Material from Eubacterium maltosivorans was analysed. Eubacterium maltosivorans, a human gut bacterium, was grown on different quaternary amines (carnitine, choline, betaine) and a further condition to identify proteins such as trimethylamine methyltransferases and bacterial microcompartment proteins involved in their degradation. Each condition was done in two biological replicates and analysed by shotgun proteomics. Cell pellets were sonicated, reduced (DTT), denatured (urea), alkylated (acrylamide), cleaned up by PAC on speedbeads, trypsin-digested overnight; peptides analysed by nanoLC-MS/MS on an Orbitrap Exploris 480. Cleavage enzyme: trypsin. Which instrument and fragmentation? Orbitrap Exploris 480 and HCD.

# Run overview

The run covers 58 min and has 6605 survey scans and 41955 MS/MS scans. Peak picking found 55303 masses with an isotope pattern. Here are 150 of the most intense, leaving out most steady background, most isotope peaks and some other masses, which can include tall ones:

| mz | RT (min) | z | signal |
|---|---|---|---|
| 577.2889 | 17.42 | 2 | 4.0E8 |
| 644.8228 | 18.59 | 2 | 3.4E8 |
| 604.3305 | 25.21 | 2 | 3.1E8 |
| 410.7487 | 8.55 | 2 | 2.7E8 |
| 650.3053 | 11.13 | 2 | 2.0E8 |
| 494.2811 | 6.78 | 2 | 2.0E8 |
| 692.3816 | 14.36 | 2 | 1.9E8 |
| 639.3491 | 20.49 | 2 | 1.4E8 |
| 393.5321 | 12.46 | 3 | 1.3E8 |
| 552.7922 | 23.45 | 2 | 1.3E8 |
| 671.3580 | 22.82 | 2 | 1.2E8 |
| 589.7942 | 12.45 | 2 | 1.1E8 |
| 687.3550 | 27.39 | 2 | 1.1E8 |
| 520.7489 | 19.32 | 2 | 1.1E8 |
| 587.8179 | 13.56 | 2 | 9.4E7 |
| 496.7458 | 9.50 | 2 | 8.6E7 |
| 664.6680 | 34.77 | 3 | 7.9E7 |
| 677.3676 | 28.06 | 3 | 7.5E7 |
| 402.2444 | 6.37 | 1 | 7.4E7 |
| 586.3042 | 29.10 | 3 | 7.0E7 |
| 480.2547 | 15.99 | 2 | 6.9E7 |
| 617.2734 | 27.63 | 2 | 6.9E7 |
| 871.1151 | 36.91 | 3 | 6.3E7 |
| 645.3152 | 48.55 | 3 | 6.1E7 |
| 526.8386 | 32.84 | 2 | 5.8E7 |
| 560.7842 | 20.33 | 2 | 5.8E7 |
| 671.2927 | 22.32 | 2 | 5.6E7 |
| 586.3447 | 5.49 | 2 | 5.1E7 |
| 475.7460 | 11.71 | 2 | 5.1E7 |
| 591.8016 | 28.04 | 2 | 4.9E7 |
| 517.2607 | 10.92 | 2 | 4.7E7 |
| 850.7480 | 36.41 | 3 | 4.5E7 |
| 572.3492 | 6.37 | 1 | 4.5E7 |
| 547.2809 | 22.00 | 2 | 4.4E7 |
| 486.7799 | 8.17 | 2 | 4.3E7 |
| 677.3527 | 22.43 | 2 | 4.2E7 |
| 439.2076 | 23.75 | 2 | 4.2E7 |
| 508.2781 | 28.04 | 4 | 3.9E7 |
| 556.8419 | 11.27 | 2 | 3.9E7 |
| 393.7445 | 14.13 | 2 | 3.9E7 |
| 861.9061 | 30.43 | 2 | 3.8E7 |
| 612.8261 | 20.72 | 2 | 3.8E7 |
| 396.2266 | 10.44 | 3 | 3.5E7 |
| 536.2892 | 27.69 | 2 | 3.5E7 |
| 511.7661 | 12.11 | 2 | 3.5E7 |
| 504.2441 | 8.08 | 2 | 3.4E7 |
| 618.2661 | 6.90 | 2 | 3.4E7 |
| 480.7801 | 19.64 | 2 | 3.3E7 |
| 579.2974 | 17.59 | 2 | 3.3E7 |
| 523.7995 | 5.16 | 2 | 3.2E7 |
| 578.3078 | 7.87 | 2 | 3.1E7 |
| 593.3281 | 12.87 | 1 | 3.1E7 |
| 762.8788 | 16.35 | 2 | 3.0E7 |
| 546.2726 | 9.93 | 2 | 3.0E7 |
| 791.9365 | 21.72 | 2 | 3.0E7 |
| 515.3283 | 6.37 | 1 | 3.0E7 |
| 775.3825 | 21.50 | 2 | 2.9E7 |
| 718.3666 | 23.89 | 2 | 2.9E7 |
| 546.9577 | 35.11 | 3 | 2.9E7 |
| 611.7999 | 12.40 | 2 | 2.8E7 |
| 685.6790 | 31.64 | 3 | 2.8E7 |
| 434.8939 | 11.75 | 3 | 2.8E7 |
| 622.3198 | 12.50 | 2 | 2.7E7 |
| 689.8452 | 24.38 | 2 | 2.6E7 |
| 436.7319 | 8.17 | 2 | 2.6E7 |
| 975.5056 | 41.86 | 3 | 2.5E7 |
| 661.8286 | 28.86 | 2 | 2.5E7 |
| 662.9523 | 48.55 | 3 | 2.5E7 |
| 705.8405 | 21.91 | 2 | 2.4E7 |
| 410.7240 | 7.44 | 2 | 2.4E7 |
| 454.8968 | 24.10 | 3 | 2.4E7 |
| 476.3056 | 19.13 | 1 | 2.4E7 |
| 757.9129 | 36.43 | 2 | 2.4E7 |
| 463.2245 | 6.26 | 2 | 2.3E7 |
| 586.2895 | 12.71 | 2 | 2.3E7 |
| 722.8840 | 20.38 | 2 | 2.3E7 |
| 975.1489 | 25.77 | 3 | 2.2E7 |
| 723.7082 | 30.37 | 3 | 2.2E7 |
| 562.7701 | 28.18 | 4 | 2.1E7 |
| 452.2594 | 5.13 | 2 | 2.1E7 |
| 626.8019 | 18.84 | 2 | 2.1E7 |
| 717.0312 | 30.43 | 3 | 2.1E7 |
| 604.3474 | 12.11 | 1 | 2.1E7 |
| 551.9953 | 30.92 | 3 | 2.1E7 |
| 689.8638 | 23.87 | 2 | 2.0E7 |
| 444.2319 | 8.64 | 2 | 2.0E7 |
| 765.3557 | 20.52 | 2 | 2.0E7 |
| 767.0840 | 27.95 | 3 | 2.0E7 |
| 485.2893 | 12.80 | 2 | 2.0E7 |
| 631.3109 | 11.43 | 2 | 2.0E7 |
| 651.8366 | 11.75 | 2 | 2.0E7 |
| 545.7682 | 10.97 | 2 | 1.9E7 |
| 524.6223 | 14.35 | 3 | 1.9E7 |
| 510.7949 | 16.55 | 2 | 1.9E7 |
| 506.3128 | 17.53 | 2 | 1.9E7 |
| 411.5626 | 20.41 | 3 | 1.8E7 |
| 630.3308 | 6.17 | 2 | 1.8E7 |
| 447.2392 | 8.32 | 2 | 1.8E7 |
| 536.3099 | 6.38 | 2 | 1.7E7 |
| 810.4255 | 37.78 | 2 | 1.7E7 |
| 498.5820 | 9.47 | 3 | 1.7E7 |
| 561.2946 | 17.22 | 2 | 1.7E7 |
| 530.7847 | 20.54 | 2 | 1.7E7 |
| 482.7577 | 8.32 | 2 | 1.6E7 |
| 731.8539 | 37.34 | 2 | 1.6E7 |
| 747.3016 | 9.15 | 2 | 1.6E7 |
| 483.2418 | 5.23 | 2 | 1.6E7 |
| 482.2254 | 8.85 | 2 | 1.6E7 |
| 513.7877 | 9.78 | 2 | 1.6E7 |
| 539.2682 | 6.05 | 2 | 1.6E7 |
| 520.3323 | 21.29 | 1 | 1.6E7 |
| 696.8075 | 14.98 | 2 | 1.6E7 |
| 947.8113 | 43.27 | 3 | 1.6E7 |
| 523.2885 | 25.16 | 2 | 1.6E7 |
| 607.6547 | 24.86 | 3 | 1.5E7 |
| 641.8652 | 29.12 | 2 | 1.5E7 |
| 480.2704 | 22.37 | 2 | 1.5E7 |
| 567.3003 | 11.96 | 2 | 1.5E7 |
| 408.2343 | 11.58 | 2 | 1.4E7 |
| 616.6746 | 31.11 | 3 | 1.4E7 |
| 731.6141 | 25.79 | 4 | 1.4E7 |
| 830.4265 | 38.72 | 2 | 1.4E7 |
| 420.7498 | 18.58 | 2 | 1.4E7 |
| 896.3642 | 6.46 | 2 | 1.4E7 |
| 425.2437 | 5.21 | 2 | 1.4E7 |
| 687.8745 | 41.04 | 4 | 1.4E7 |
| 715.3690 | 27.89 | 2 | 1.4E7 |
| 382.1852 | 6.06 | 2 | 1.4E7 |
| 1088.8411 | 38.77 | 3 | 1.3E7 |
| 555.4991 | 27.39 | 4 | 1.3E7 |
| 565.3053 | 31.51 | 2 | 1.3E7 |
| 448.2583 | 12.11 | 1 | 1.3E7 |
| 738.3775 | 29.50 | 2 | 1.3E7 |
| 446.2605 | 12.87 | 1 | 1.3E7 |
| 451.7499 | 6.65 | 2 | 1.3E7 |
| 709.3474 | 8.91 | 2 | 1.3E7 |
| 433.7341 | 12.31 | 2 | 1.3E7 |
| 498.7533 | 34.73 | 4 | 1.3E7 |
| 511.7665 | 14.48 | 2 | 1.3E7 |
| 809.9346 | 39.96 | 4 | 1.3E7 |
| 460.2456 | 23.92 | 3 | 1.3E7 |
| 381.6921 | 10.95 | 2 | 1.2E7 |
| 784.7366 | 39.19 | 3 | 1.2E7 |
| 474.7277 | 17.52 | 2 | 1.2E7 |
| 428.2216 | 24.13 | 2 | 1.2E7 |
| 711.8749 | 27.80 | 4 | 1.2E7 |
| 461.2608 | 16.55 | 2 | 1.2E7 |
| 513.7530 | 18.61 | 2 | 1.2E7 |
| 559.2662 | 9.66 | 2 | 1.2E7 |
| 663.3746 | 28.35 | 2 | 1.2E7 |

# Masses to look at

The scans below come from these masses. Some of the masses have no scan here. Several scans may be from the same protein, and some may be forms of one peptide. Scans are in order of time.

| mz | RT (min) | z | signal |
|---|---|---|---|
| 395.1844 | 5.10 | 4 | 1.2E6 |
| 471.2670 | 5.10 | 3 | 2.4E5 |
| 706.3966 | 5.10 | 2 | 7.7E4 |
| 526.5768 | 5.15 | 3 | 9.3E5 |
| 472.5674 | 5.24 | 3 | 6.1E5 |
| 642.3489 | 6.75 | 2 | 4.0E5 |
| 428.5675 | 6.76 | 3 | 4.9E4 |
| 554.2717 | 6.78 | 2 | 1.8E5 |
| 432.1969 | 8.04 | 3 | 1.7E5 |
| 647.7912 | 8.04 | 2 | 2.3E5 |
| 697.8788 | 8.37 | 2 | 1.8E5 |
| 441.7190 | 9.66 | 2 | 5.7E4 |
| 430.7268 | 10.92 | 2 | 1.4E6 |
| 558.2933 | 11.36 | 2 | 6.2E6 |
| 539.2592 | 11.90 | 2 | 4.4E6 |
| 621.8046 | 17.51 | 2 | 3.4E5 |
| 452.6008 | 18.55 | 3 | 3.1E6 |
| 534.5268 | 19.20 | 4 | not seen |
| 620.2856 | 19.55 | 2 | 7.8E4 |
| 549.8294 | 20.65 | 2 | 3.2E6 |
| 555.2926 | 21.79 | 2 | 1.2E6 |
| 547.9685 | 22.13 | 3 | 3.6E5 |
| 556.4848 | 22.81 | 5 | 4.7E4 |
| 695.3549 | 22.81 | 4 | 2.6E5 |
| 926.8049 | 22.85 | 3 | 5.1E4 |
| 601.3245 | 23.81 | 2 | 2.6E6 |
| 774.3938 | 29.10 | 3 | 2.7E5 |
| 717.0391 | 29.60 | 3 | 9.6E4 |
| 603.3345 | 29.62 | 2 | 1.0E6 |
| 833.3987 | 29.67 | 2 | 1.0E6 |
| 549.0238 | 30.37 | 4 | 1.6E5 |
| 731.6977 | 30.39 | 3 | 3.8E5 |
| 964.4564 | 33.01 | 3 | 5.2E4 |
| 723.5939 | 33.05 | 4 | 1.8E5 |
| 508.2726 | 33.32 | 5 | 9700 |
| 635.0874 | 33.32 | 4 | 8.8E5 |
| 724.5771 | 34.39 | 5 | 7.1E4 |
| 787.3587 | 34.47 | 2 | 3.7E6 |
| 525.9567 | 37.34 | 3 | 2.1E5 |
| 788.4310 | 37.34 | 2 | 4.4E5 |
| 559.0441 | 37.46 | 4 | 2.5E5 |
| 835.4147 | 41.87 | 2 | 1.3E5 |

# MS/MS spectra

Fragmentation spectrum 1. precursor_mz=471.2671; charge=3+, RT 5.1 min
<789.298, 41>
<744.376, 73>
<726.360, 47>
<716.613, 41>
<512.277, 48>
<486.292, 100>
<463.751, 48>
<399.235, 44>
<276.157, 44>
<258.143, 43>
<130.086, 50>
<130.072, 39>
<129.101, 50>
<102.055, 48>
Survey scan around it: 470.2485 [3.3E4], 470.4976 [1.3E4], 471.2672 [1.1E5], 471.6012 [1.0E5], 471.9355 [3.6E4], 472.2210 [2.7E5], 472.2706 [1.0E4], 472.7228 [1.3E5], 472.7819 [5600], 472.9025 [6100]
Suggested sequence: KRVVGQEEPIEK
Assignment confidence: 90%
From: Chaperone protein ClpB (clpB, A0A4P9C3N4)
Interpreted peaks:
* 102.055 = immonium E
* 129.101 = y(1)-H2O
* 130.086 = y(1)-NH3
* 258.143 = y(2)-H2O
* 276.157 = y(2)
* 399.235 = b(7)^2
* 463.751 = b(8)^2
* 486.292 = y(4)
* 512.277 = b(9)^2
* 726.360 = y(6)-H2O
* 744.376 = y(6)

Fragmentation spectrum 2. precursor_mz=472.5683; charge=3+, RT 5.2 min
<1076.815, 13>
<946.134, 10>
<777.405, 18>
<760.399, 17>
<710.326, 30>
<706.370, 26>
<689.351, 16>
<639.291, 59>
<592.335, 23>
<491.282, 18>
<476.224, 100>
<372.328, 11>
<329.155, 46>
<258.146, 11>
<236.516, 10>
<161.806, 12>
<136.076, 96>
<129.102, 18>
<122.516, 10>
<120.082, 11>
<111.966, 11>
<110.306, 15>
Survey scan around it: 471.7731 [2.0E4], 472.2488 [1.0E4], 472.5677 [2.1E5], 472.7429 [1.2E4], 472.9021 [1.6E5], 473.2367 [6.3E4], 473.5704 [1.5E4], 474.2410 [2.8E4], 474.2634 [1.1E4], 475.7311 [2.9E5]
Suggested sequence: RGDFYANTSKEK
Assignment confidence: 99%
From: XRE family transcriptional regulator (CPZ25_005370, A0A4P9C5X8)
Interpreted peaks:
* 120.082 = immonium F
* 129.102 = y(1)-H2O
* 136.076 = immonium Y
* 258.146 = y(2)-H2O
* 329.155 = b(3)
* 476.224 = b(4)
* 491.282 = y(4)
* 592.335 = y(5)
* 639.291 = b(5)
* 689.351 = y(6)-NH3
* 706.370 = y(6)
* 710.326 = b(6)
* 777.405 = y(7)

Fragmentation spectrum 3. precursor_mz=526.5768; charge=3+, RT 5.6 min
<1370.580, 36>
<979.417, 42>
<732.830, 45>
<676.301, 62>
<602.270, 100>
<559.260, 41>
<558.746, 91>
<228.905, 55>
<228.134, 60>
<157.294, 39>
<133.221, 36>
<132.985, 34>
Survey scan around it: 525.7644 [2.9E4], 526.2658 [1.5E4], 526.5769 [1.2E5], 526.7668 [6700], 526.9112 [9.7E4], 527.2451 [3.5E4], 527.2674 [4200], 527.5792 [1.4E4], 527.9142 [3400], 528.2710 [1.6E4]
Suggested sequence: LNFSHGSHEEHAGR
Assignment confidence: 90%
From: Pyruvate kinase (pyk, A0A4P9C721)
Interpreted peaks:
* 228.134 = b(2)
* 558.746 = y(10)^2
* 602.270 = y(11)^2
* 732.830 = y(13)^2
* 979.417 = y(9)

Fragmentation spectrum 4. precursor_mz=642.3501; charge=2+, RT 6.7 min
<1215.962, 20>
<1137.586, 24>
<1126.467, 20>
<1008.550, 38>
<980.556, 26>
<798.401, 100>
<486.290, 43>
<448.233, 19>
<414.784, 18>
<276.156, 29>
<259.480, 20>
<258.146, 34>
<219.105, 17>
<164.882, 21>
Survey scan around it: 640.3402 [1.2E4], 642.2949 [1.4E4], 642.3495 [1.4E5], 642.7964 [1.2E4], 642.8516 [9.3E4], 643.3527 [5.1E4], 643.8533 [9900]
Against scan 1, the neutral mass is about 128.09 Da lighter. Recurring here: scan 1's y(2) and y(4). Moved by the same mass, divided by the ion's charge: scan 1's b(9)^2 to 448.233 (b(8)^2 here).
Suggested sequence: RVVGQEEPIEK
Assignment confidence: 90%
From: Chaperone protein ClpB (clpB, A0A4P9C3N4)
Interpreted peaks:
* 258.146 = y(2)-H2O
* 276.156 = y(2)
* 448.233 = b(8)^2
* 486.290 = y(4)
* 798.401 = b(7)
* 1008.550 = b(9)
* 1137.586 = b(10)

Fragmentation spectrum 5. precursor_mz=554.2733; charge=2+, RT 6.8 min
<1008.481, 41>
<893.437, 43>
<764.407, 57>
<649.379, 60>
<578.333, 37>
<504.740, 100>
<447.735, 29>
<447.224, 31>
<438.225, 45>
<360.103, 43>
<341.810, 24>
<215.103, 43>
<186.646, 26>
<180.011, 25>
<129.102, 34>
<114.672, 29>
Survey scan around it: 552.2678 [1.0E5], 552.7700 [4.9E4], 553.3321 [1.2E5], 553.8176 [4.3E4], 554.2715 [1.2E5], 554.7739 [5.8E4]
Suggested sequence: VDEDAKQFR
Assignment confidence: 99%
From: Pyruvate, phosphate dikinase (CPZ25_001755, A0A4V1GLK3)
Interpreted peaks:
* 215.103 = b(2)
* 360.103 = int(DED)
* 438.225 = y(7)-H2O^2
* 447.224 = y(7)^2
* 504.740 = y(8)^2
* 578.333 = y(4)
* 649.379 = y(5)
* 764.407 = y(6)
* 893.437 = y(7)
* 1008.481 = y(8)

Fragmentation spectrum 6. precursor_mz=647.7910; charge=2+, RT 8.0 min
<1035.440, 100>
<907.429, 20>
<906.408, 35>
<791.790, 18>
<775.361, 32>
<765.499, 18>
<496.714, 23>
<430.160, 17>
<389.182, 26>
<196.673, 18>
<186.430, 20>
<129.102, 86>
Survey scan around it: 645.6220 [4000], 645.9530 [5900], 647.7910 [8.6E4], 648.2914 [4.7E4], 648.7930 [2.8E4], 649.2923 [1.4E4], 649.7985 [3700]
Suggested sequence: MKEMEEAAEAR
Assignment confidence: 90%
From: Chaperone protein ClpB (clpB, A0A4P9C3N4)
Interpreted peaks:
* 389.182 = b(3)
* 775.361 = y(7)
* 906.408 = y(8)
* 1035.440 = y(9)

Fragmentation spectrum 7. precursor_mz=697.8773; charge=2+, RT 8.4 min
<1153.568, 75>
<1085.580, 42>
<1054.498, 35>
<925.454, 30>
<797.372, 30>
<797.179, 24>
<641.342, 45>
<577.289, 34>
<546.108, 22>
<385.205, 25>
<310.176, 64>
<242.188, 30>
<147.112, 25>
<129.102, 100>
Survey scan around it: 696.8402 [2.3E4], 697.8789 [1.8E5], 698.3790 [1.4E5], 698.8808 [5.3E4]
Suggested sequence: IKVEKGSDIDYK
Assignment confidence: 99%
From: Pyruvate, phosphate dikinase (CPZ25_001755, A0A4V1GLK3)
Interpreted peaks:
* 129.102 = y(1)-H2O
* 147.112 = y(1)
* 242.188 = b(2)
* 310.176 = y(2)
* 577.289 = y(10)^2
* 641.342 = y(11)^2
* 797.372 = y(7)
* 925.454 = y(8)
* 1054.498 = y(9)
* 1085.580 = b(10)
* 1153.568 = y(10)

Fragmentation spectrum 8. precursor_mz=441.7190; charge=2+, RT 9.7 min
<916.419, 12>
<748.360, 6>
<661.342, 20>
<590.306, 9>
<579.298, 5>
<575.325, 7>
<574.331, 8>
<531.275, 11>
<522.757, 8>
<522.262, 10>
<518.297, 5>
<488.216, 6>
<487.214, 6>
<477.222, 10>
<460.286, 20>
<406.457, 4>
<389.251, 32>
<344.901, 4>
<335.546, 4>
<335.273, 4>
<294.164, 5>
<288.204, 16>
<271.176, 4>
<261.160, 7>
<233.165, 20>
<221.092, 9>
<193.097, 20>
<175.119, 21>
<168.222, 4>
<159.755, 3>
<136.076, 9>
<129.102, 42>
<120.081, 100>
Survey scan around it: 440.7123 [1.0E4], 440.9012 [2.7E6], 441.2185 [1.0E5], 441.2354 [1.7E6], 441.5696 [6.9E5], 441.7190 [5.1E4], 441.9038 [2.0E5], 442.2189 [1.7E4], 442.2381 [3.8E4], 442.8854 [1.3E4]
Suggested sequence: NEYSTLR
Assignment confidence: 25%
From: Phosphoesterase (CPZ25_017595, A0A4P9CDN8), if the peptide is right
Interpreted peaks:
* 136.076 = immonium Y
* 175.119 = y(1)
* 271.176 = y(2)-NH3
* 288.204 = y(2)
* 389.251 = y(3)

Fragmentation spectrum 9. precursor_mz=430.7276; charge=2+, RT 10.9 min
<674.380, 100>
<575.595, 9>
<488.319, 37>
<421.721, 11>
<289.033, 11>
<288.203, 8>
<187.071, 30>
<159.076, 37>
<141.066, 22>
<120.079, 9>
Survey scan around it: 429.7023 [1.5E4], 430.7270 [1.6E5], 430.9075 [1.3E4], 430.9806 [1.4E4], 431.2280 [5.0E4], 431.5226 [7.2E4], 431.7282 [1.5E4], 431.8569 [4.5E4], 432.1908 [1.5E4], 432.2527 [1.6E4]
Suggested sequence: GEGESLIR
Assignment confidence: 90%
From: Chaperone protein ClpB (clpB, A0A4P9C3N4)
Interpreted peaks:
* 159.076 = a(2)
* 187.071 = b(2)
* 288.203 = y(2)
* 421.721 = parent-H2O^2
* 488.319 = y(4)
* 674.380 = y(6)

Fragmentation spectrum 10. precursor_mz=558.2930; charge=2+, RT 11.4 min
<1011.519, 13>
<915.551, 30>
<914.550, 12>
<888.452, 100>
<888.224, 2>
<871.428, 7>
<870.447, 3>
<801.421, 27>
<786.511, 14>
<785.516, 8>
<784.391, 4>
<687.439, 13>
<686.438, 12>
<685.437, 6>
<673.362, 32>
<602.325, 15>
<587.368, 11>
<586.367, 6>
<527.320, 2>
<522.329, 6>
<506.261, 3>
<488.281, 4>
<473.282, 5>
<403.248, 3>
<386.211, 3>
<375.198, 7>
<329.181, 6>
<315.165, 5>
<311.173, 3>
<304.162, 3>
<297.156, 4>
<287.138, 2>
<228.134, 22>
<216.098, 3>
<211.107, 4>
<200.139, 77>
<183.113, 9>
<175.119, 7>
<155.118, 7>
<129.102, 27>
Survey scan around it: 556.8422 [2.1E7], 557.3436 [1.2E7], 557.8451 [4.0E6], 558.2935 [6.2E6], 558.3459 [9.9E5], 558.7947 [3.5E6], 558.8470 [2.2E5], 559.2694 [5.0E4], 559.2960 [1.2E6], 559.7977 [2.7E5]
Suggested sequence: NLSQANLAER
Assignment confidence: 99%
From: XRE family transcriptional regulator (CPZ25_005370, A0A4P9C5X8)
Interpreted peaks:
* 175.119 = y(1)
* 200.139 = a(2)
* 211.107 = b(2)-NH3
* 216.098 = int(SQ)
* 228.134 = b(2)
* 287.138 = y(2)-NH3
* 297.156 = b(3)-H2O
* 304.162 = y(2)
* 315.165 = b(3)
* 375.198 = y(3)
* 488.281 = y(4)
* 602.325 = y(5)
* 673.362 = y(6)
* 784.391 = y(7)-NH3
* 801.421 = y(7)
* 870.447 = y(8)-H2O
* 871.428 = y(8)-NH3
* 888.452 = y(8)
Probable co-eluting peptide: AKEVVLAGAVR [z=2] - b(3) 329.181, y(5) 473.282, b(5) 527.320, y(6) 586.367, y(7) 685.437

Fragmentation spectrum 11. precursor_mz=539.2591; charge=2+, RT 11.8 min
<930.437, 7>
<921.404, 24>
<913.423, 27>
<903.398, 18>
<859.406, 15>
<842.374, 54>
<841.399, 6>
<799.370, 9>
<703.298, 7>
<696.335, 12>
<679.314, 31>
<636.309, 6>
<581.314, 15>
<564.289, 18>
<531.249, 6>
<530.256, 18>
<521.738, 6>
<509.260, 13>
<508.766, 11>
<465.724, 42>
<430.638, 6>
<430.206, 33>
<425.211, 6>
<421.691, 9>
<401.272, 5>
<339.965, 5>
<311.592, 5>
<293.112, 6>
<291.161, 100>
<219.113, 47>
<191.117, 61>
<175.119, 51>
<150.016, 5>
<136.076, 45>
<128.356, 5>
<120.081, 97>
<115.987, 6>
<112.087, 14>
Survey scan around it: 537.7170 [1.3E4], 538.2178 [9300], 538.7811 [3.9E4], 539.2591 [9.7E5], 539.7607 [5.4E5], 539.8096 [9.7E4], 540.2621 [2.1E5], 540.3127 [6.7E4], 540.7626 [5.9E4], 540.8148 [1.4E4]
Suggested sequence: FAYDSYRR
Assignment confidence: 80%
From: Pyruvate, phosphate dikinase (CPZ25_001755, A0A4V1GLK3), if the peptide is right
Interpreted peaks:
* 112.087 = immonium R-NH3
* 120.081 = immonium F
* 136.076 = immonium Y
* 175.119 = y(1)
* 191.117 = a(2)
* 219.113 = b(2)
* 291.161 = y(4)^2
* 421.691 = y(6)-NH3^2
* 430.206 = y(6)^2
* 465.724 = y(7)^2
* 530.256 = parent-H2O^2
* 564.289 = y(4)-NH3
* 581.314 = y(4)
* 679.314 = y(5)-NH3
* 696.335 = y(5)
* 841.399 = y(6)-H2O
* 842.374 = y(6)-NH3
* 859.406 = y(6)
* 903.398 = b(7)
* 913.423 = y(7)-NH3
* 930.437 = y(7)

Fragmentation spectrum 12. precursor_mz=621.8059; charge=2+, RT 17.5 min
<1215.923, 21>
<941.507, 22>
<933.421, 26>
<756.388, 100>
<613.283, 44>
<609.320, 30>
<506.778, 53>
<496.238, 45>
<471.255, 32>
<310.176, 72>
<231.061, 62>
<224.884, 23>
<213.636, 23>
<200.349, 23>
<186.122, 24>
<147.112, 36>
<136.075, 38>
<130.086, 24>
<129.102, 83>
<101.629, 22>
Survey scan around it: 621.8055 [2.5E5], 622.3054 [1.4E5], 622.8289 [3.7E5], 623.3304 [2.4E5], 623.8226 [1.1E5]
Suggested sequence: DDAGKFIGEYK
Assignment confidence: 99%
From: Pyruvate, phosphate dikinase (CPZ25_001755, A0A4V1GLK3)
Interpreted peaks:
* 129.102 = y(1)-H2O
* 130.086 = y(1)-NH3
* 136.075 = immonium Y
* 147.112 = y(1)
* 186.122 = int(GK)
* 231.061 = b(2)
* 310.176 = y(2)
* 471.255 = y(8)^2
* 496.238 = y(4)
* 506.778 = y(9)^2
* 609.320 = y(5)
* 613.283 = parent-NH3^2
* 756.388 = y(6)
* 933.421 = b(9)
* 941.507 = y(8)

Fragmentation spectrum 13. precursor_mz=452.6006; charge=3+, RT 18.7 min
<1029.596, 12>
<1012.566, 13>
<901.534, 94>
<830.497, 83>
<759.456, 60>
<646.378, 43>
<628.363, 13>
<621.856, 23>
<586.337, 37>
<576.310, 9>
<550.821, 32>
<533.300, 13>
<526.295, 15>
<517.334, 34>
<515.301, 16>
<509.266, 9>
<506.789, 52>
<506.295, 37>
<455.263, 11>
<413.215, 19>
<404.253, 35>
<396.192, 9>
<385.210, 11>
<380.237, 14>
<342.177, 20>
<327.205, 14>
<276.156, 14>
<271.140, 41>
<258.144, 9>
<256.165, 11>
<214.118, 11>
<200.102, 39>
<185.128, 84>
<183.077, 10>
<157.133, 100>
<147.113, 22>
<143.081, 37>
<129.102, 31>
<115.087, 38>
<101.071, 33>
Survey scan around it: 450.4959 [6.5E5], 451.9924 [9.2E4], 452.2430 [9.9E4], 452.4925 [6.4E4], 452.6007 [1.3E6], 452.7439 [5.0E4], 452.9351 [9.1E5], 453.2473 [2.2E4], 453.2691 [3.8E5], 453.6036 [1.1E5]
Suggested sequence: LAAAQAALEIKEK
Assignment confidence: 99%
From: Pyruvate, phosphate dikinase (CPZ25_001755, A0A4V1GLK3)
Interpreted peaks:
* 101.071 = immonium Q
* 115.087 = int(AA-CO)
* 129.102 = y(1)-H2O
* 143.081 = int(AA)
* 147.113 = y(1)
* 157.133 = a(2)
* 185.128 = b(2)
* 200.102 = int(AQ)
* 214.118 = int(AAA)
* 256.165 = b(3)
* 258.144 = y(2)-H2O
* 271.140 = int(AAQ)
* 276.156 = y(2)
* 327.205 = b(4)
* 342.177 = int(AAAQ)
* 380.237 = y(6)^2
* 385.210 = int(AALE)
* 404.253 = y(3)
* 455.263 = b(5)
* 506.295 = y(9)-H2O^2
* 506.789 = y(9)-NH3^2
* 509.266 = b(6)-NH3
* 515.301 = y(9)^2
* 517.334 = y(4)
* 526.295 = b(6)
* 550.821 = y(10)^2
* 586.337 = y(11)^2
* 621.856 = y(12)^2
* 628.363 = y(5)-H2O
* 646.378 = y(5)
* 759.456 = y(6)
* 830.497 = y(7)
* 901.534 = y(8)
* 1012.566 = y(9)-NH3
* 1029.596 = y(9)

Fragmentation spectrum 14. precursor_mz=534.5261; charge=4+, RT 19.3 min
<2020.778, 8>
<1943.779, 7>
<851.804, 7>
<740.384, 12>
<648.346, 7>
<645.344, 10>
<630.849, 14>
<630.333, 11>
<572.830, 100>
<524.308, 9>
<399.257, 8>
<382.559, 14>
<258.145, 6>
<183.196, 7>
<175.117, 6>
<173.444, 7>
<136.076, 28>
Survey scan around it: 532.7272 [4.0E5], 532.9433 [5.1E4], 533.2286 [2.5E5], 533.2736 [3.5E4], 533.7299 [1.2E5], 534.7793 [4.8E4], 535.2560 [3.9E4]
Suggested sequence: EAVIDQGYDPSYGARPLKR
Assignment confidence: 90%
From: Chaperone protein ClpB (clpB, A0A4P9C3N4)
Interpreted peaks:
* 136.076 = immonium Y
* 175.117 = y(1)
* 399.257 = y(7)^2
* 524.308 = y(9)^2
* 572.830 = y(10)^2
* 740.384 = y(13)^2

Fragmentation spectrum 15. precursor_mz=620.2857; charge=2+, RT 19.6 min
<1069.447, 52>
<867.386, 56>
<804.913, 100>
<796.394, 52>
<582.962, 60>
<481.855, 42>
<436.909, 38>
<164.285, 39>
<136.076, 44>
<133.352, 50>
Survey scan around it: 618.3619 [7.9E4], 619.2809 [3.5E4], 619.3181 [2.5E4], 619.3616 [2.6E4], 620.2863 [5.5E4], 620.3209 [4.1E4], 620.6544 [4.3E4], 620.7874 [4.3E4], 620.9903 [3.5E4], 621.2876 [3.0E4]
Suggested sequence: AVAMDTEAFER
Assignment confidence: 50%
From: DNA 3'-5' helicase (addA, A0A4P9CBD6), if the peptide is right
Interpreted peaks:
* 867.386 = y(7)
* 1069.447 = y(9)

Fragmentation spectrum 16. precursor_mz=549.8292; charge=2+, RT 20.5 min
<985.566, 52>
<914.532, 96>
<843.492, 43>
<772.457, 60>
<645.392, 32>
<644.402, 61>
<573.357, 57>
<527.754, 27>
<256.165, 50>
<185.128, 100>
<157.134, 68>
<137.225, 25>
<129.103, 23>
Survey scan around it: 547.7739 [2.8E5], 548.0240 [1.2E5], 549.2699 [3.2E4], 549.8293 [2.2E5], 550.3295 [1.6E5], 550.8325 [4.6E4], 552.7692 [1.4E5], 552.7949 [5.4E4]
Relative to scan 13, this peptide measures about 257.14 Da lighter. Shared peaks include that scan's b(2) and b(3). Moved by the same mass: scan 13's y(7) to 573.357 (y(5) here), y(8) to 644.402 (y(6) here), y(9) to 772.457 (y(7) here).
Suggested sequence: LAAAQAALEIK
Assignment confidence: 99%
From: Pyruvate, phosphate dikinase (CPZ25_001755, A0A4V1GLK3)
Interpreted peaks:
* 129.103 = y(1)-H2O
* 157.134 = a(2)
* 185.128 = b(2)
* 256.165 = b(3)
* 573.357 = y(5)
* 644.402 = y(6)
* 772.457 = y(7)
* 843.492 = y(8)
* 914.532 = y(9)
* 985.566 = y(10)

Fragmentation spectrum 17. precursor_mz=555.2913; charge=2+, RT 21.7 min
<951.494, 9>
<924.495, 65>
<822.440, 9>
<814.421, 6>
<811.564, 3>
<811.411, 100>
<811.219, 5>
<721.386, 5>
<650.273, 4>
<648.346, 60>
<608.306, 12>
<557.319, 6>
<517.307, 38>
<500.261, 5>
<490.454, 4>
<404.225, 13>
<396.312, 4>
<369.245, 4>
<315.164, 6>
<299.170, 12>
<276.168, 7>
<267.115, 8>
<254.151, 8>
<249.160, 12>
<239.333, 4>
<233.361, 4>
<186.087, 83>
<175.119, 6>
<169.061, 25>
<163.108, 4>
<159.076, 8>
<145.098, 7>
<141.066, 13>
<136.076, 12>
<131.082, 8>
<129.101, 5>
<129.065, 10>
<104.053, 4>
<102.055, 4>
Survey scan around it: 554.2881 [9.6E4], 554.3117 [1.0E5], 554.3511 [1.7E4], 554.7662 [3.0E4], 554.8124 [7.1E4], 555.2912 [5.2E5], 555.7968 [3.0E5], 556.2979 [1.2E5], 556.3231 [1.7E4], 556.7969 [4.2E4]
Suggested sequence: GQLYMLQTR
Assignment confidence: 99%
From: Pyruvate, phosphate dikinase (CPZ25_001755, A0A4V1GLK3)
Interpreted peaks:
* 104.053 = immonium M
* 136.076 = immonium Y
* 169.061 = b(2)-NH3
* 175.119 = y(1)
* 186.087 = b(2)
* 276.168 = y(2)
* 299.170 = b(3)
* 404.225 = y(3)
* 517.307 = y(4)
* 648.346 = y(5)
* 811.411 = y(6)
* 924.495 = y(7)

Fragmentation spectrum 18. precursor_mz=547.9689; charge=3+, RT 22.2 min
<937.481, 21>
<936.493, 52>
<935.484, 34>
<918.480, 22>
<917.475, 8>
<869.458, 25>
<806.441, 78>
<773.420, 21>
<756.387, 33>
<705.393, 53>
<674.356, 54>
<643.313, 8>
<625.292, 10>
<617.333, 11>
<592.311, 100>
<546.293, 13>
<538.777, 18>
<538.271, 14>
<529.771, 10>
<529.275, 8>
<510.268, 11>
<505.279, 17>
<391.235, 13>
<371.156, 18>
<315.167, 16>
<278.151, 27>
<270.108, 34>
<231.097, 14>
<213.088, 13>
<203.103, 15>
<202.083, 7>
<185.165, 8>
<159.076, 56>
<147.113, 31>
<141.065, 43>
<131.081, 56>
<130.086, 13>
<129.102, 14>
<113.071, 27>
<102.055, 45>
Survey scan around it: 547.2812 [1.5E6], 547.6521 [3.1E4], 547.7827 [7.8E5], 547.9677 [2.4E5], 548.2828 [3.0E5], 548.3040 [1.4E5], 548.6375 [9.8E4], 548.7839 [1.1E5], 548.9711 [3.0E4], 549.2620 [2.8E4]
Suggested sequence: KENPSSILVGATNVGR
Assignment confidence: 90%
From: Electron transfer flavoprotein subunit alpha (CPZ25_002240, A0A4P9C4F4)
Interpreted peaks:
* 102.055 = immonium E
* 529.275 = y(5)-NH3
* 538.271 = b(5)-H2O
* 546.293 = y(5)
* 617.333 = y(6)
* 625.292 = b(6)-H2O
* 643.313 = b(6)
* 674.356 = y(7)
* 756.387 = b(7)
* 773.420 = y(8)
* 869.458 = b(8)
Probable co-eluting peptide: GTETLSNLMK [z=2] - y(1) 147.113, b(2) 159.076, y(2) 278.151, y(3) 391.235, y(4) 505.279, y(5) 592.311, y(6) 705.393, y(7) 806.441, y(8) 935.484

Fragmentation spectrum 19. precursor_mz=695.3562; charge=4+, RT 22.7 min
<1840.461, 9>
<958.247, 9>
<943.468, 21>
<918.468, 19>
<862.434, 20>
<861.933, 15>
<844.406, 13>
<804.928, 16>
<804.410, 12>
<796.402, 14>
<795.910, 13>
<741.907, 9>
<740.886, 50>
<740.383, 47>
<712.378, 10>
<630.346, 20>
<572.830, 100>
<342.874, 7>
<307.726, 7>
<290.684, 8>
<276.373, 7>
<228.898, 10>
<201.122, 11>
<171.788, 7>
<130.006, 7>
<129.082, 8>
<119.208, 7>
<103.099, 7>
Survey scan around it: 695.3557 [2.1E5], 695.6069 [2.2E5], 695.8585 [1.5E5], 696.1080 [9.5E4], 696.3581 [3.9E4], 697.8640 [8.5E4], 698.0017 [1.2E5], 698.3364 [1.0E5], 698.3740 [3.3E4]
Suggested sequence: LSEDAKEAVIDQGYDPSYGARPLKR
Assignment confidence: 90%
From: Chaperone protein ClpB (clpB, A0A4P9C3N4)
Interpreted peaks:
* 171.788 = y(4)^3
* 201.122 = b(2)
* 572.830 = y(10)^2
* 630.346 = y(11)^2
* 712.378 = y(19)^3
* 740.383 = y(13)^2
* 740.886 = y(13)^2 M+1
* 795.910 = y(14)-NH3^2
* 804.410 = y(14)^2
* 844.406 = b(8)
* 861.933 = y(15)^2
* 862.434 = y(15)^2 M+1
* 918.468 = y(16)^2
* 943.468 = b(9)

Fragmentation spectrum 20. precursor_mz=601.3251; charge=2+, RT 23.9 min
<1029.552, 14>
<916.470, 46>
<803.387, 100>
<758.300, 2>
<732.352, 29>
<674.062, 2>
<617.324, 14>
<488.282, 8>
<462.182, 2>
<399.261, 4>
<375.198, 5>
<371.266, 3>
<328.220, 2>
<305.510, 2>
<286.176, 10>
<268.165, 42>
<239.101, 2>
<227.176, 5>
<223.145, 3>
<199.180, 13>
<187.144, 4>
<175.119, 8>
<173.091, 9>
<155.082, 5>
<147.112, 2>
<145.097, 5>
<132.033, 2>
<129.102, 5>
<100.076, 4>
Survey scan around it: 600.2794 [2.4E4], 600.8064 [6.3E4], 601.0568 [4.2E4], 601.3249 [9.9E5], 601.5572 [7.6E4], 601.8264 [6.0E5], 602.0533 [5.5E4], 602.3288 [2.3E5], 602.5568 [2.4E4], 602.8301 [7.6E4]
Suggested sequence: ATLIADEIAER
Assignment confidence: 99%
From: Pyruvate, phosphate dikinase (CPZ25_001755, A0A4V1GLK3)
Interpreted peaks:
* 145.097 = a(2)
* 155.082 = b(2)-H2O
* 173.091 = b(2)
* 175.119 = y(1)
* 199.180 = int(LI-CO)
* 227.176 = int(LI)
* 268.165 = b(3)-H2O
* 286.176 = b(3)
* 328.220 = int(TLI)
* 371.266 = a(4)
* 375.198 = y(3)
* 399.261 = b(4)
* 488.282 = y(4)
* 617.324 = y(5)
* 732.352 = y(6)
* 803.387 = y(7)
* 916.470 = y(8)
* 1029.552 = y(9)

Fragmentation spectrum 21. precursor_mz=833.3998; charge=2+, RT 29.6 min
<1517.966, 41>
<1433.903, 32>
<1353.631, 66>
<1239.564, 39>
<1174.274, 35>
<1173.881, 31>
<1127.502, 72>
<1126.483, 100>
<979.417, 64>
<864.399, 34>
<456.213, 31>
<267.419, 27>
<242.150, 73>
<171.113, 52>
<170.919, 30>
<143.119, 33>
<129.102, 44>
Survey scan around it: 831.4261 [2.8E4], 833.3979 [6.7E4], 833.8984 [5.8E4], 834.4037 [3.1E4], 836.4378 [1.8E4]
Suggested sequence: AVAANLFDSEDNMIR
Assignment confidence: 99%
From: Chaperone protein ClpB (clpB, A0A4P9C3N4)
Interpreted peaks:
* 143.119 = a(2)
* 171.113 = b(2)
* 242.150 = b(3)
* 979.417 = y(8)
* 1126.483 = y(9)
* 1239.564 = y(10)

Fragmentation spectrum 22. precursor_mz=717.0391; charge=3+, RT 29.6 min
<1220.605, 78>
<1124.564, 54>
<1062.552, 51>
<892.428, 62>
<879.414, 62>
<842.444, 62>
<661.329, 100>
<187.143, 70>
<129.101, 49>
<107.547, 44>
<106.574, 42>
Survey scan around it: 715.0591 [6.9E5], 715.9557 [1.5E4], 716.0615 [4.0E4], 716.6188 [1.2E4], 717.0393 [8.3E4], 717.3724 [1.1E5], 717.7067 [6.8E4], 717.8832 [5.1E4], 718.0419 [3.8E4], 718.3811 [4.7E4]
Suggested sequence: LREDLGGTITTLSMGPMQTK
Assignment confidence: 60%
From: Electron transfer flavoprotein small subunit (CPZ25_002235, A0A4P9C478), if the peptide is right
Interpreted peaks:
* 129.101 = y(1)-H2O
* 661.329 = y(6)
* 842.444 = b(8)
* 879.414 = y(8)

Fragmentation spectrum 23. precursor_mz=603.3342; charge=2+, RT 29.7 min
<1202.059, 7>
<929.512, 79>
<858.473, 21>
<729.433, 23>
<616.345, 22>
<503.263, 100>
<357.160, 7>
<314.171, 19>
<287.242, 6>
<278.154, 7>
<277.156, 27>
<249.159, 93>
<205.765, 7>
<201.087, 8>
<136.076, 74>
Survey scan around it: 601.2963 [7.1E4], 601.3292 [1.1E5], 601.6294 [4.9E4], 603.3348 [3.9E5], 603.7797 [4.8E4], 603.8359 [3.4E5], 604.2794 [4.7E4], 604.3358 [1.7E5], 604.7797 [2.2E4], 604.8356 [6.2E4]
Suggested sequence: YLAELLPMQK
Assignment confidence: 99%
From: Pyruvate, phosphate dikinase (CPZ25_001755, A0A4V1GLK3)
Interpreted peaks:
* 136.076 = immonium Y
* 201.087 = int(AE)
* 249.159 = a(2)
* 277.156 = b(2)
* 314.171 = int(LAE)
* 357.160 = int(PMQ)
* 503.263 = y(4)
* 616.345 = y(5)
* 729.433 = y(6)
* 858.473 = y(7)
* 929.512 = y(8)

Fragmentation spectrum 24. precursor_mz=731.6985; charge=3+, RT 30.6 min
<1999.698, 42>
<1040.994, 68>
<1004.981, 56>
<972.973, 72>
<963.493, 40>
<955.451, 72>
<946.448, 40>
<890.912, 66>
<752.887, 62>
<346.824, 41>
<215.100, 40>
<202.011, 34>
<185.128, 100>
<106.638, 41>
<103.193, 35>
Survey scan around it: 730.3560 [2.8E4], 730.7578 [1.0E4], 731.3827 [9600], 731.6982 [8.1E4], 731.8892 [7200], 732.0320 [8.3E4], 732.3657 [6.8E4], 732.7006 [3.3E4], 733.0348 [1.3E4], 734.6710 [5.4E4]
Suggested sequence: IAVEM[+15.9949]EEEGLITKEEAVMR
Assignment confidence: 90%
From: Pyruvate, phosphate dikinase (CPZ25_001755, A0A4V1GLK3)
Interpreted peaks:
* 185.128 = b(2)
* 752.887 = y(13)^2
* 955.451 = y(16)^2
* 963.493 = y(8)
* 1004.981 = y(17)^2

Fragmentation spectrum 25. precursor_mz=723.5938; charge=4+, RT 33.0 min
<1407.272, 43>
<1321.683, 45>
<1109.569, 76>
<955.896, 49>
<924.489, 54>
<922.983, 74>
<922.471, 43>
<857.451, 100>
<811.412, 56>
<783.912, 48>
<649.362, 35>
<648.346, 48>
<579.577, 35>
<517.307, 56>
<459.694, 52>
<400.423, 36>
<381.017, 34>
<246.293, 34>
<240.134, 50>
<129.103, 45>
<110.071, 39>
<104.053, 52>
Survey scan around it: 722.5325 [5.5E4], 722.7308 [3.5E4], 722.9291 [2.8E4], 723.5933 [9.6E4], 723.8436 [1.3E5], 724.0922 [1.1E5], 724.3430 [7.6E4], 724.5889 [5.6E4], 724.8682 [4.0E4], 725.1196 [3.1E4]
Against scan 17, the neutral mass is about 1781.78 Da heavier. Recurring here: that scan's y(4), y(5), y(6) and y(7).
Suggested sequence: HYKDMQDMEFTVEKGQLYMLQTR
Assignment confidence: 90%
From: Pyruvate, phosphate dikinase (CPZ25_001755, A0A4V1GLK3)
Interpreted peaks:
* 104.053 = immonium M
* 110.071 = immonium H
* 459.694 = b(7)^2
* 517.307 = y(4)
* 648.346 = y(5)
* 783.912 = y(13)^2
* 811.412 = y(6)
* 857.451 = y(14)^2
* 924.489 = y(7)
* 1109.569 = y(9)

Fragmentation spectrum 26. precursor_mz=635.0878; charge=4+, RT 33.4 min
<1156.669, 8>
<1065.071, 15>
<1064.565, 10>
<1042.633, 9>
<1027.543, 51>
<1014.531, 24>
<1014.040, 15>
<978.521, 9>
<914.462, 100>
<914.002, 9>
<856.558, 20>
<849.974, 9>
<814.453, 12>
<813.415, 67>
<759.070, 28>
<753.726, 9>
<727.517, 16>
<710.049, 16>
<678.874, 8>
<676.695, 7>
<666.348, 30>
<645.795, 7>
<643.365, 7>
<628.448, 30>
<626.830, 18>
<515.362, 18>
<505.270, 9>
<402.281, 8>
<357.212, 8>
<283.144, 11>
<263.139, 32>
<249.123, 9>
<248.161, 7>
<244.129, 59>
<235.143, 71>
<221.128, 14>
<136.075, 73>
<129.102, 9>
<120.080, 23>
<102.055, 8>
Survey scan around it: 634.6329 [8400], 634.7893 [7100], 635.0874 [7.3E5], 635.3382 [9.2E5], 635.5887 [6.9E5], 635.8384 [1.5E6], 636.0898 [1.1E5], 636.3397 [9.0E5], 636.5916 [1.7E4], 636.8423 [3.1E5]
Suggested sequence: VYFTAEEAKAAAENGEEVILVRK
Assignment confidence: 99%
From: Pyruvate, phosphate dikinase (CPZ25_001755, A0A4V1GLK3)
Interpreted peaks:
* 102.055 = immonium E
* 120.080 = immonium F
* 129.102 = y(1)-H2O
* 136.075 = immonium Y
* 221.128 = int(FT-CO)
* 235.143 = a(2)
* 249.123 = int(FT)
* 263.139 = b(2)
* 402.281 = y(3)
* 515.362 = y(4)
* 628.448 = y(5)
* 643.365 = y(11)^2
* 678.874 = y(12)^2
* 710.049 = y(20)^3
* 727.517 = y(6)
* 759.070 = y(21)^3
* 813.415 = y(22)^3
* 856.558 = y(7)
* 914.002 = y(17)^2
* 978.521 = y(18)^2
* 1014.040 = y(19)^2
* 1042.633 = y(9)
* 1064.565 = y(20)^2
* 1065.071 = y(20)^2 M+1
* 1156.669 = y(10)

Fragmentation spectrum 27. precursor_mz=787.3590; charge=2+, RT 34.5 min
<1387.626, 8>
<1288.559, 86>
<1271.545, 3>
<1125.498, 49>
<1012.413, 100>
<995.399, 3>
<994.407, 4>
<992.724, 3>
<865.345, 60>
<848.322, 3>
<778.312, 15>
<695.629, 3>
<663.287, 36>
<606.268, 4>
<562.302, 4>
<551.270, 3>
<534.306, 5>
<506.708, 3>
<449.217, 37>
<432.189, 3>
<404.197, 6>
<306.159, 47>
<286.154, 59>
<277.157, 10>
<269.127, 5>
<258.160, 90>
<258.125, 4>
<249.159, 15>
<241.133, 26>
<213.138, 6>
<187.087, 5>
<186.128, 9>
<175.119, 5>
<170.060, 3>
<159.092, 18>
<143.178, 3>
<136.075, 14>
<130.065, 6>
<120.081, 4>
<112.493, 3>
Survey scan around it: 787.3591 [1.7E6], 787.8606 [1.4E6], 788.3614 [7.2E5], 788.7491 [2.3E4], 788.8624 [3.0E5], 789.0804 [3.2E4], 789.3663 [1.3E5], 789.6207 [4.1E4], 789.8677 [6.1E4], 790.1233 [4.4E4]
Suggested sequence: WVYLFSDGNADMR
Assignment confidence: 99%
From: Pyruvate, phosphate dikinase (CPZ25_001755, A0A4V1GLK3)
Interpreted peaks:
* 120.081 = immonium F
* 136.075 = immonium Y
* 159.092 = immonium W
* 175.119 = y(1)
* 249.159 = int(YL-CO)
* 258.160 = a(2)
* 277.157 = int(YL)
* 286.154 = b(2)
* 306.159 = y(2)
* 449.217 = b(3)
* 506.708 = y(9)^2
* 534.306 = a(4)
* 562.302 = b(4)
* 606.268 = y(5)
* 663.287 = y(6)
* 778.312 = y(7)
* 848.322 = y(8)-NH3
* 865.345 = y(8)
* 994.407 = y(9)-H2O
* 1012.413 = y(9)
* 1125.498 = y(10)
* 1271.545 = y(11)-NH3
* 1288.559 = y(11)
* 1387.626 = y(12)

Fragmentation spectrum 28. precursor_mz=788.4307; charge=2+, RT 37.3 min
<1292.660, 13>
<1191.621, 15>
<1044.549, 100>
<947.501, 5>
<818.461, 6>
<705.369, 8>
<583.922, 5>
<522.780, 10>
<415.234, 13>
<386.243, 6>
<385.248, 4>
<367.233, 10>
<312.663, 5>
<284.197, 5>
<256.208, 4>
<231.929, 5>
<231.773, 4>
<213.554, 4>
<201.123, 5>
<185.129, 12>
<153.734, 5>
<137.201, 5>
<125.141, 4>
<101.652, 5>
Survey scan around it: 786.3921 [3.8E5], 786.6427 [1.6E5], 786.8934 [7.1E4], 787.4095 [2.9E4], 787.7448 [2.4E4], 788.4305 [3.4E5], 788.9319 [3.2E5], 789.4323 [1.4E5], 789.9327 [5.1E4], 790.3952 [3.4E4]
Suggested sequence: LAVTFPEIAVMQTR
Assignment confidence: 99%
From: Pyruvate, phosphate dikinase (CPZ25_001755, A0A4V1GLK3)
Interpreted peaks:
* 185.129 = b(2)
* 201.123 = int(VT)
* 284.197 = b(3)
* 367.233 = b(4)-H2O
* 385.248 = b(4)
* 522.780 = y(9)^2
* 705.369 = y(6)
* 818.461 = y(7)
* 947.501 = y(8)
* 1044.549 = y(9)
* 1191.621 = y(10)
* 1292.660 = y(11)

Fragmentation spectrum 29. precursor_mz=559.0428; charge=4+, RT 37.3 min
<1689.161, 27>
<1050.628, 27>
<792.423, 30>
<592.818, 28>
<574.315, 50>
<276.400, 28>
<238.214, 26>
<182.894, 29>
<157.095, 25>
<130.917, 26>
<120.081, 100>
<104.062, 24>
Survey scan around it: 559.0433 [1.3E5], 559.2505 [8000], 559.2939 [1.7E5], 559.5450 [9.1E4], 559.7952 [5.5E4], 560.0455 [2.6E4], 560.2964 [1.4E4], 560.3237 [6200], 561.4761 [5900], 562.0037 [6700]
Suggested sequence: GVKSEKDLPMVQEFADAIGAK
Assignment confidence: 60%
From: Electron transfer flavoprotein subunit alpha (CPZ25_002240, A0A4P9C4F4), if the peptide is right
Interpreted peaks:
* 120.081 = immonium F
* 157.095 = b(2)
* 574.315 = y(6)
* 592.818 = b(11)^2
* 792.423 = y(8)

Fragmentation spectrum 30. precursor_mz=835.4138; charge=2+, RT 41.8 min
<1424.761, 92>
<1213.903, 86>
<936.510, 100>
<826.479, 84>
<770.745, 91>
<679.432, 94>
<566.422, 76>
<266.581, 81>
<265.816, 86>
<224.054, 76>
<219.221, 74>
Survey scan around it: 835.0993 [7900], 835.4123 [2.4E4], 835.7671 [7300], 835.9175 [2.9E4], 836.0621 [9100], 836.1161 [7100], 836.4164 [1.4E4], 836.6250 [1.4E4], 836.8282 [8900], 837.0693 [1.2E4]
Suggested sequence: MNPYDLYALETALR
Assignment confidence: 45%
From: Electron transfer flavoprotein small subunit (CPZ25_002235, A0A4P9C478), if the peptide is right
Interpreted peaks:
* 936.510 = y(8)
* 1424.761 = y(12)

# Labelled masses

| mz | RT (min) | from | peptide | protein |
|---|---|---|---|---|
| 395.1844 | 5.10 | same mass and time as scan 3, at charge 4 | LNFSHGSHEEHAGR | pyk |
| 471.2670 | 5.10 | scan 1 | KRVVGQEEPIEK | clpB |
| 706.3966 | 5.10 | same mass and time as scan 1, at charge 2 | KRVVGQEEPIEK | clpB |
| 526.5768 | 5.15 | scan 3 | LNFSHGSHEEHAGR | pyk |
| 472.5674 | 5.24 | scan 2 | RGDFYANTSKEK | XRE family transcriptional regulator (A0A4P9C5X8) |
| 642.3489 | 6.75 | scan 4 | RVVGQEEPIEK | clpB |
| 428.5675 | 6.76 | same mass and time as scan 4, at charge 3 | RVVGQEEPIEK | clpB |
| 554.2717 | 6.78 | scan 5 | VDEDAKQFR | Pyruvate, phosphate dikinase (A0A4V1GLK3) |
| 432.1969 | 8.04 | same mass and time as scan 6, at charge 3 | MKEMEEAAEAR | clpB |
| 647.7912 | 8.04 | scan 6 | MKEMEEAAEAR | clpB |
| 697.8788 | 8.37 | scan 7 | IKVEKGSDIDYK | Pyruvate, phosphate dikinase (A0A4V1GLK3) |
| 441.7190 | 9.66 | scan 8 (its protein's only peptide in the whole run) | NEYSTLR (only a guess) | Phosphoesterase (A0A4P9CDN8), if the peptide is right (rests on one peptide) |
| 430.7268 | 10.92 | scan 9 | GEGESLIR | clpB |
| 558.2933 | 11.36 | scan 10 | NLSQANLAER | XRE family transcriptional regulator (A0A4P9C5X8) |
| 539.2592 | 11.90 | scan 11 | FAYDSYRR (uncertain) | Pyruvate, phosphate dikinase (A0A4V1GLK3), if the peptide is right |
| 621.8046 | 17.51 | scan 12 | DDAGKFIGEYK | Pyruvate, phosphate dikinase (A0A4V1GLK3) |
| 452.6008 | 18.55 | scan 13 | LAAAQAALEIKEK | Pyruvate, phosphate dikinase (A0A4V1GLK3) |
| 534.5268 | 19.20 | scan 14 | EAVIDQGYDPSYGARPLKR | clpB |
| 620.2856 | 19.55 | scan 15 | AVAMDTEAFER (uncertain) | addA, if the peptide is right |
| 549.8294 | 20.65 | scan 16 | LAAAQAALEIK | Pyruvate, phosphate dikinase (A0A4V1GLK3) |
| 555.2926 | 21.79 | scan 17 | GQLYMLQTR | Pyruvate, phosphate dikinase (A0A4V1GLK3) |
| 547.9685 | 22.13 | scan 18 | KENPSSILVGATNVGR | Electron transfer flavoprotein subunit alpha (A0A4P9C4F4) |
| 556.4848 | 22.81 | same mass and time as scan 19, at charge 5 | LSEDAKEAVIDQGYDPSYGARPLKR | clpB |
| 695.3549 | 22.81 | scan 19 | LSEDAKEAVIDQGYDPSYGARPLKR | clpB |
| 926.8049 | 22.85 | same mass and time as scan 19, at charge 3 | LSEDAKEAVIDQGYDPSYGARPLKR | clpB |
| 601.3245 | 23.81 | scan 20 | ATLIADEIAER | Pyruvate, phosphate dikinase (A0A4V1GLK3) |
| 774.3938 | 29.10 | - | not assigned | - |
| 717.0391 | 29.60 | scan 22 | LREDLGGTITTLSMGPMQTK (uncertain) | Electron transfer flavoprotein small subunit (A0A4P9C478), if the peptide is right |
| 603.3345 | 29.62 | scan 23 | YLAELLPMQK | Pyruvate, phosphate dikinase (A0A4V1GLK3) |
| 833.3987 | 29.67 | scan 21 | AVAANLFDSEDNMIR | clpB |
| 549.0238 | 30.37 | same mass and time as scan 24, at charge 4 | IAVEM[+15.9949]EEEGLITKEEAVMR | Pyruvate, phosphate dikinase (A0A4V1GLK3) |
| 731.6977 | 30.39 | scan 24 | IAVEM[+15.9949]EEEGLITKEEAVMR | Pyruvate, phosphate dikinase (A0A4V1GLK3) |
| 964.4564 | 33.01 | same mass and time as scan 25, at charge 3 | HYKDMQDMEFTVEKGQLYMLQTR | Pyruvate, phosphate dikinase (A0A4V1GLK3) |
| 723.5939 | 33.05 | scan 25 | HYKDMQDMEFTVEKGQLYMLQTR | Pyruvate, phosphate dikinase (A0A4V1GLK3) |
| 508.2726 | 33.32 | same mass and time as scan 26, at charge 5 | VYFTAEEAKAAAENGEEVILVRK | Pyruvate, phosphate dikinase (A0A4V1GLK3) |
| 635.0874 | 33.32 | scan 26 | VYFTAEEAKAAAENGEEVILVRK | Pyruvate, phosphate dikinase (A0A4V1GLK3) |
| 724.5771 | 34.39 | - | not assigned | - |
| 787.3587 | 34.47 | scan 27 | WVYLFSDGNADMR | Pyruvate, phosphate dikinase (A0A4V1GLK3) |
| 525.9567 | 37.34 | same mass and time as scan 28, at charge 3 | LAVTFPEIAVMQTR | Pyruvate, phosphate dikinase (A0A4V1GLK3) |
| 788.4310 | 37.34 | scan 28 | LAVTFPEIAVMQTR | Pyruvate, phosphate dikinase (A0A4V1GLK3) |
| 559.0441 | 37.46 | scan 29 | GVKSEKDLPMVQEFADAIGAK (uncertain) | Electron transfer flavoprotein subunit alpha (A0A4P9C4F4), if the peptide is right |
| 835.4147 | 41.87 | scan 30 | MNPYDLYALETALR (only a guess) | Electron transfer flavoprotein small subunit (A0A4P9C478), if the peptide is right |

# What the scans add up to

- Scans 1, 4, 6, 9, 14, 19 and 21: 7 peptides of Chaperone protein ClpB (clpB, A0A4P9C3N4). These scans cover residues 518-536, 576-587, 625-639 and 805-829 of its 867 residues.
- Scans 2 and 10: 2 peptides of XRE family transcriptional regulator (CPZ25_005370, A0A4P9C5X8). These scans cover residues 12-21 and 172-183 of its 197 residues.
- Scans 5, 7, 12, 13, 16, 17, 20, 23, 24, 25, 26, 27 and 28: 13 peptides of Pyruvate, phosphate dikinase (CPZ25_001755, A0A4V1GLK3). These scans cover residues 5-17, 314-336, 348-366, 406-428, 475-483, 589-598, 668-681, 727-738, 748-758, 779-789 and 863-875 of its 875 residues. Scan 11 may belong here too.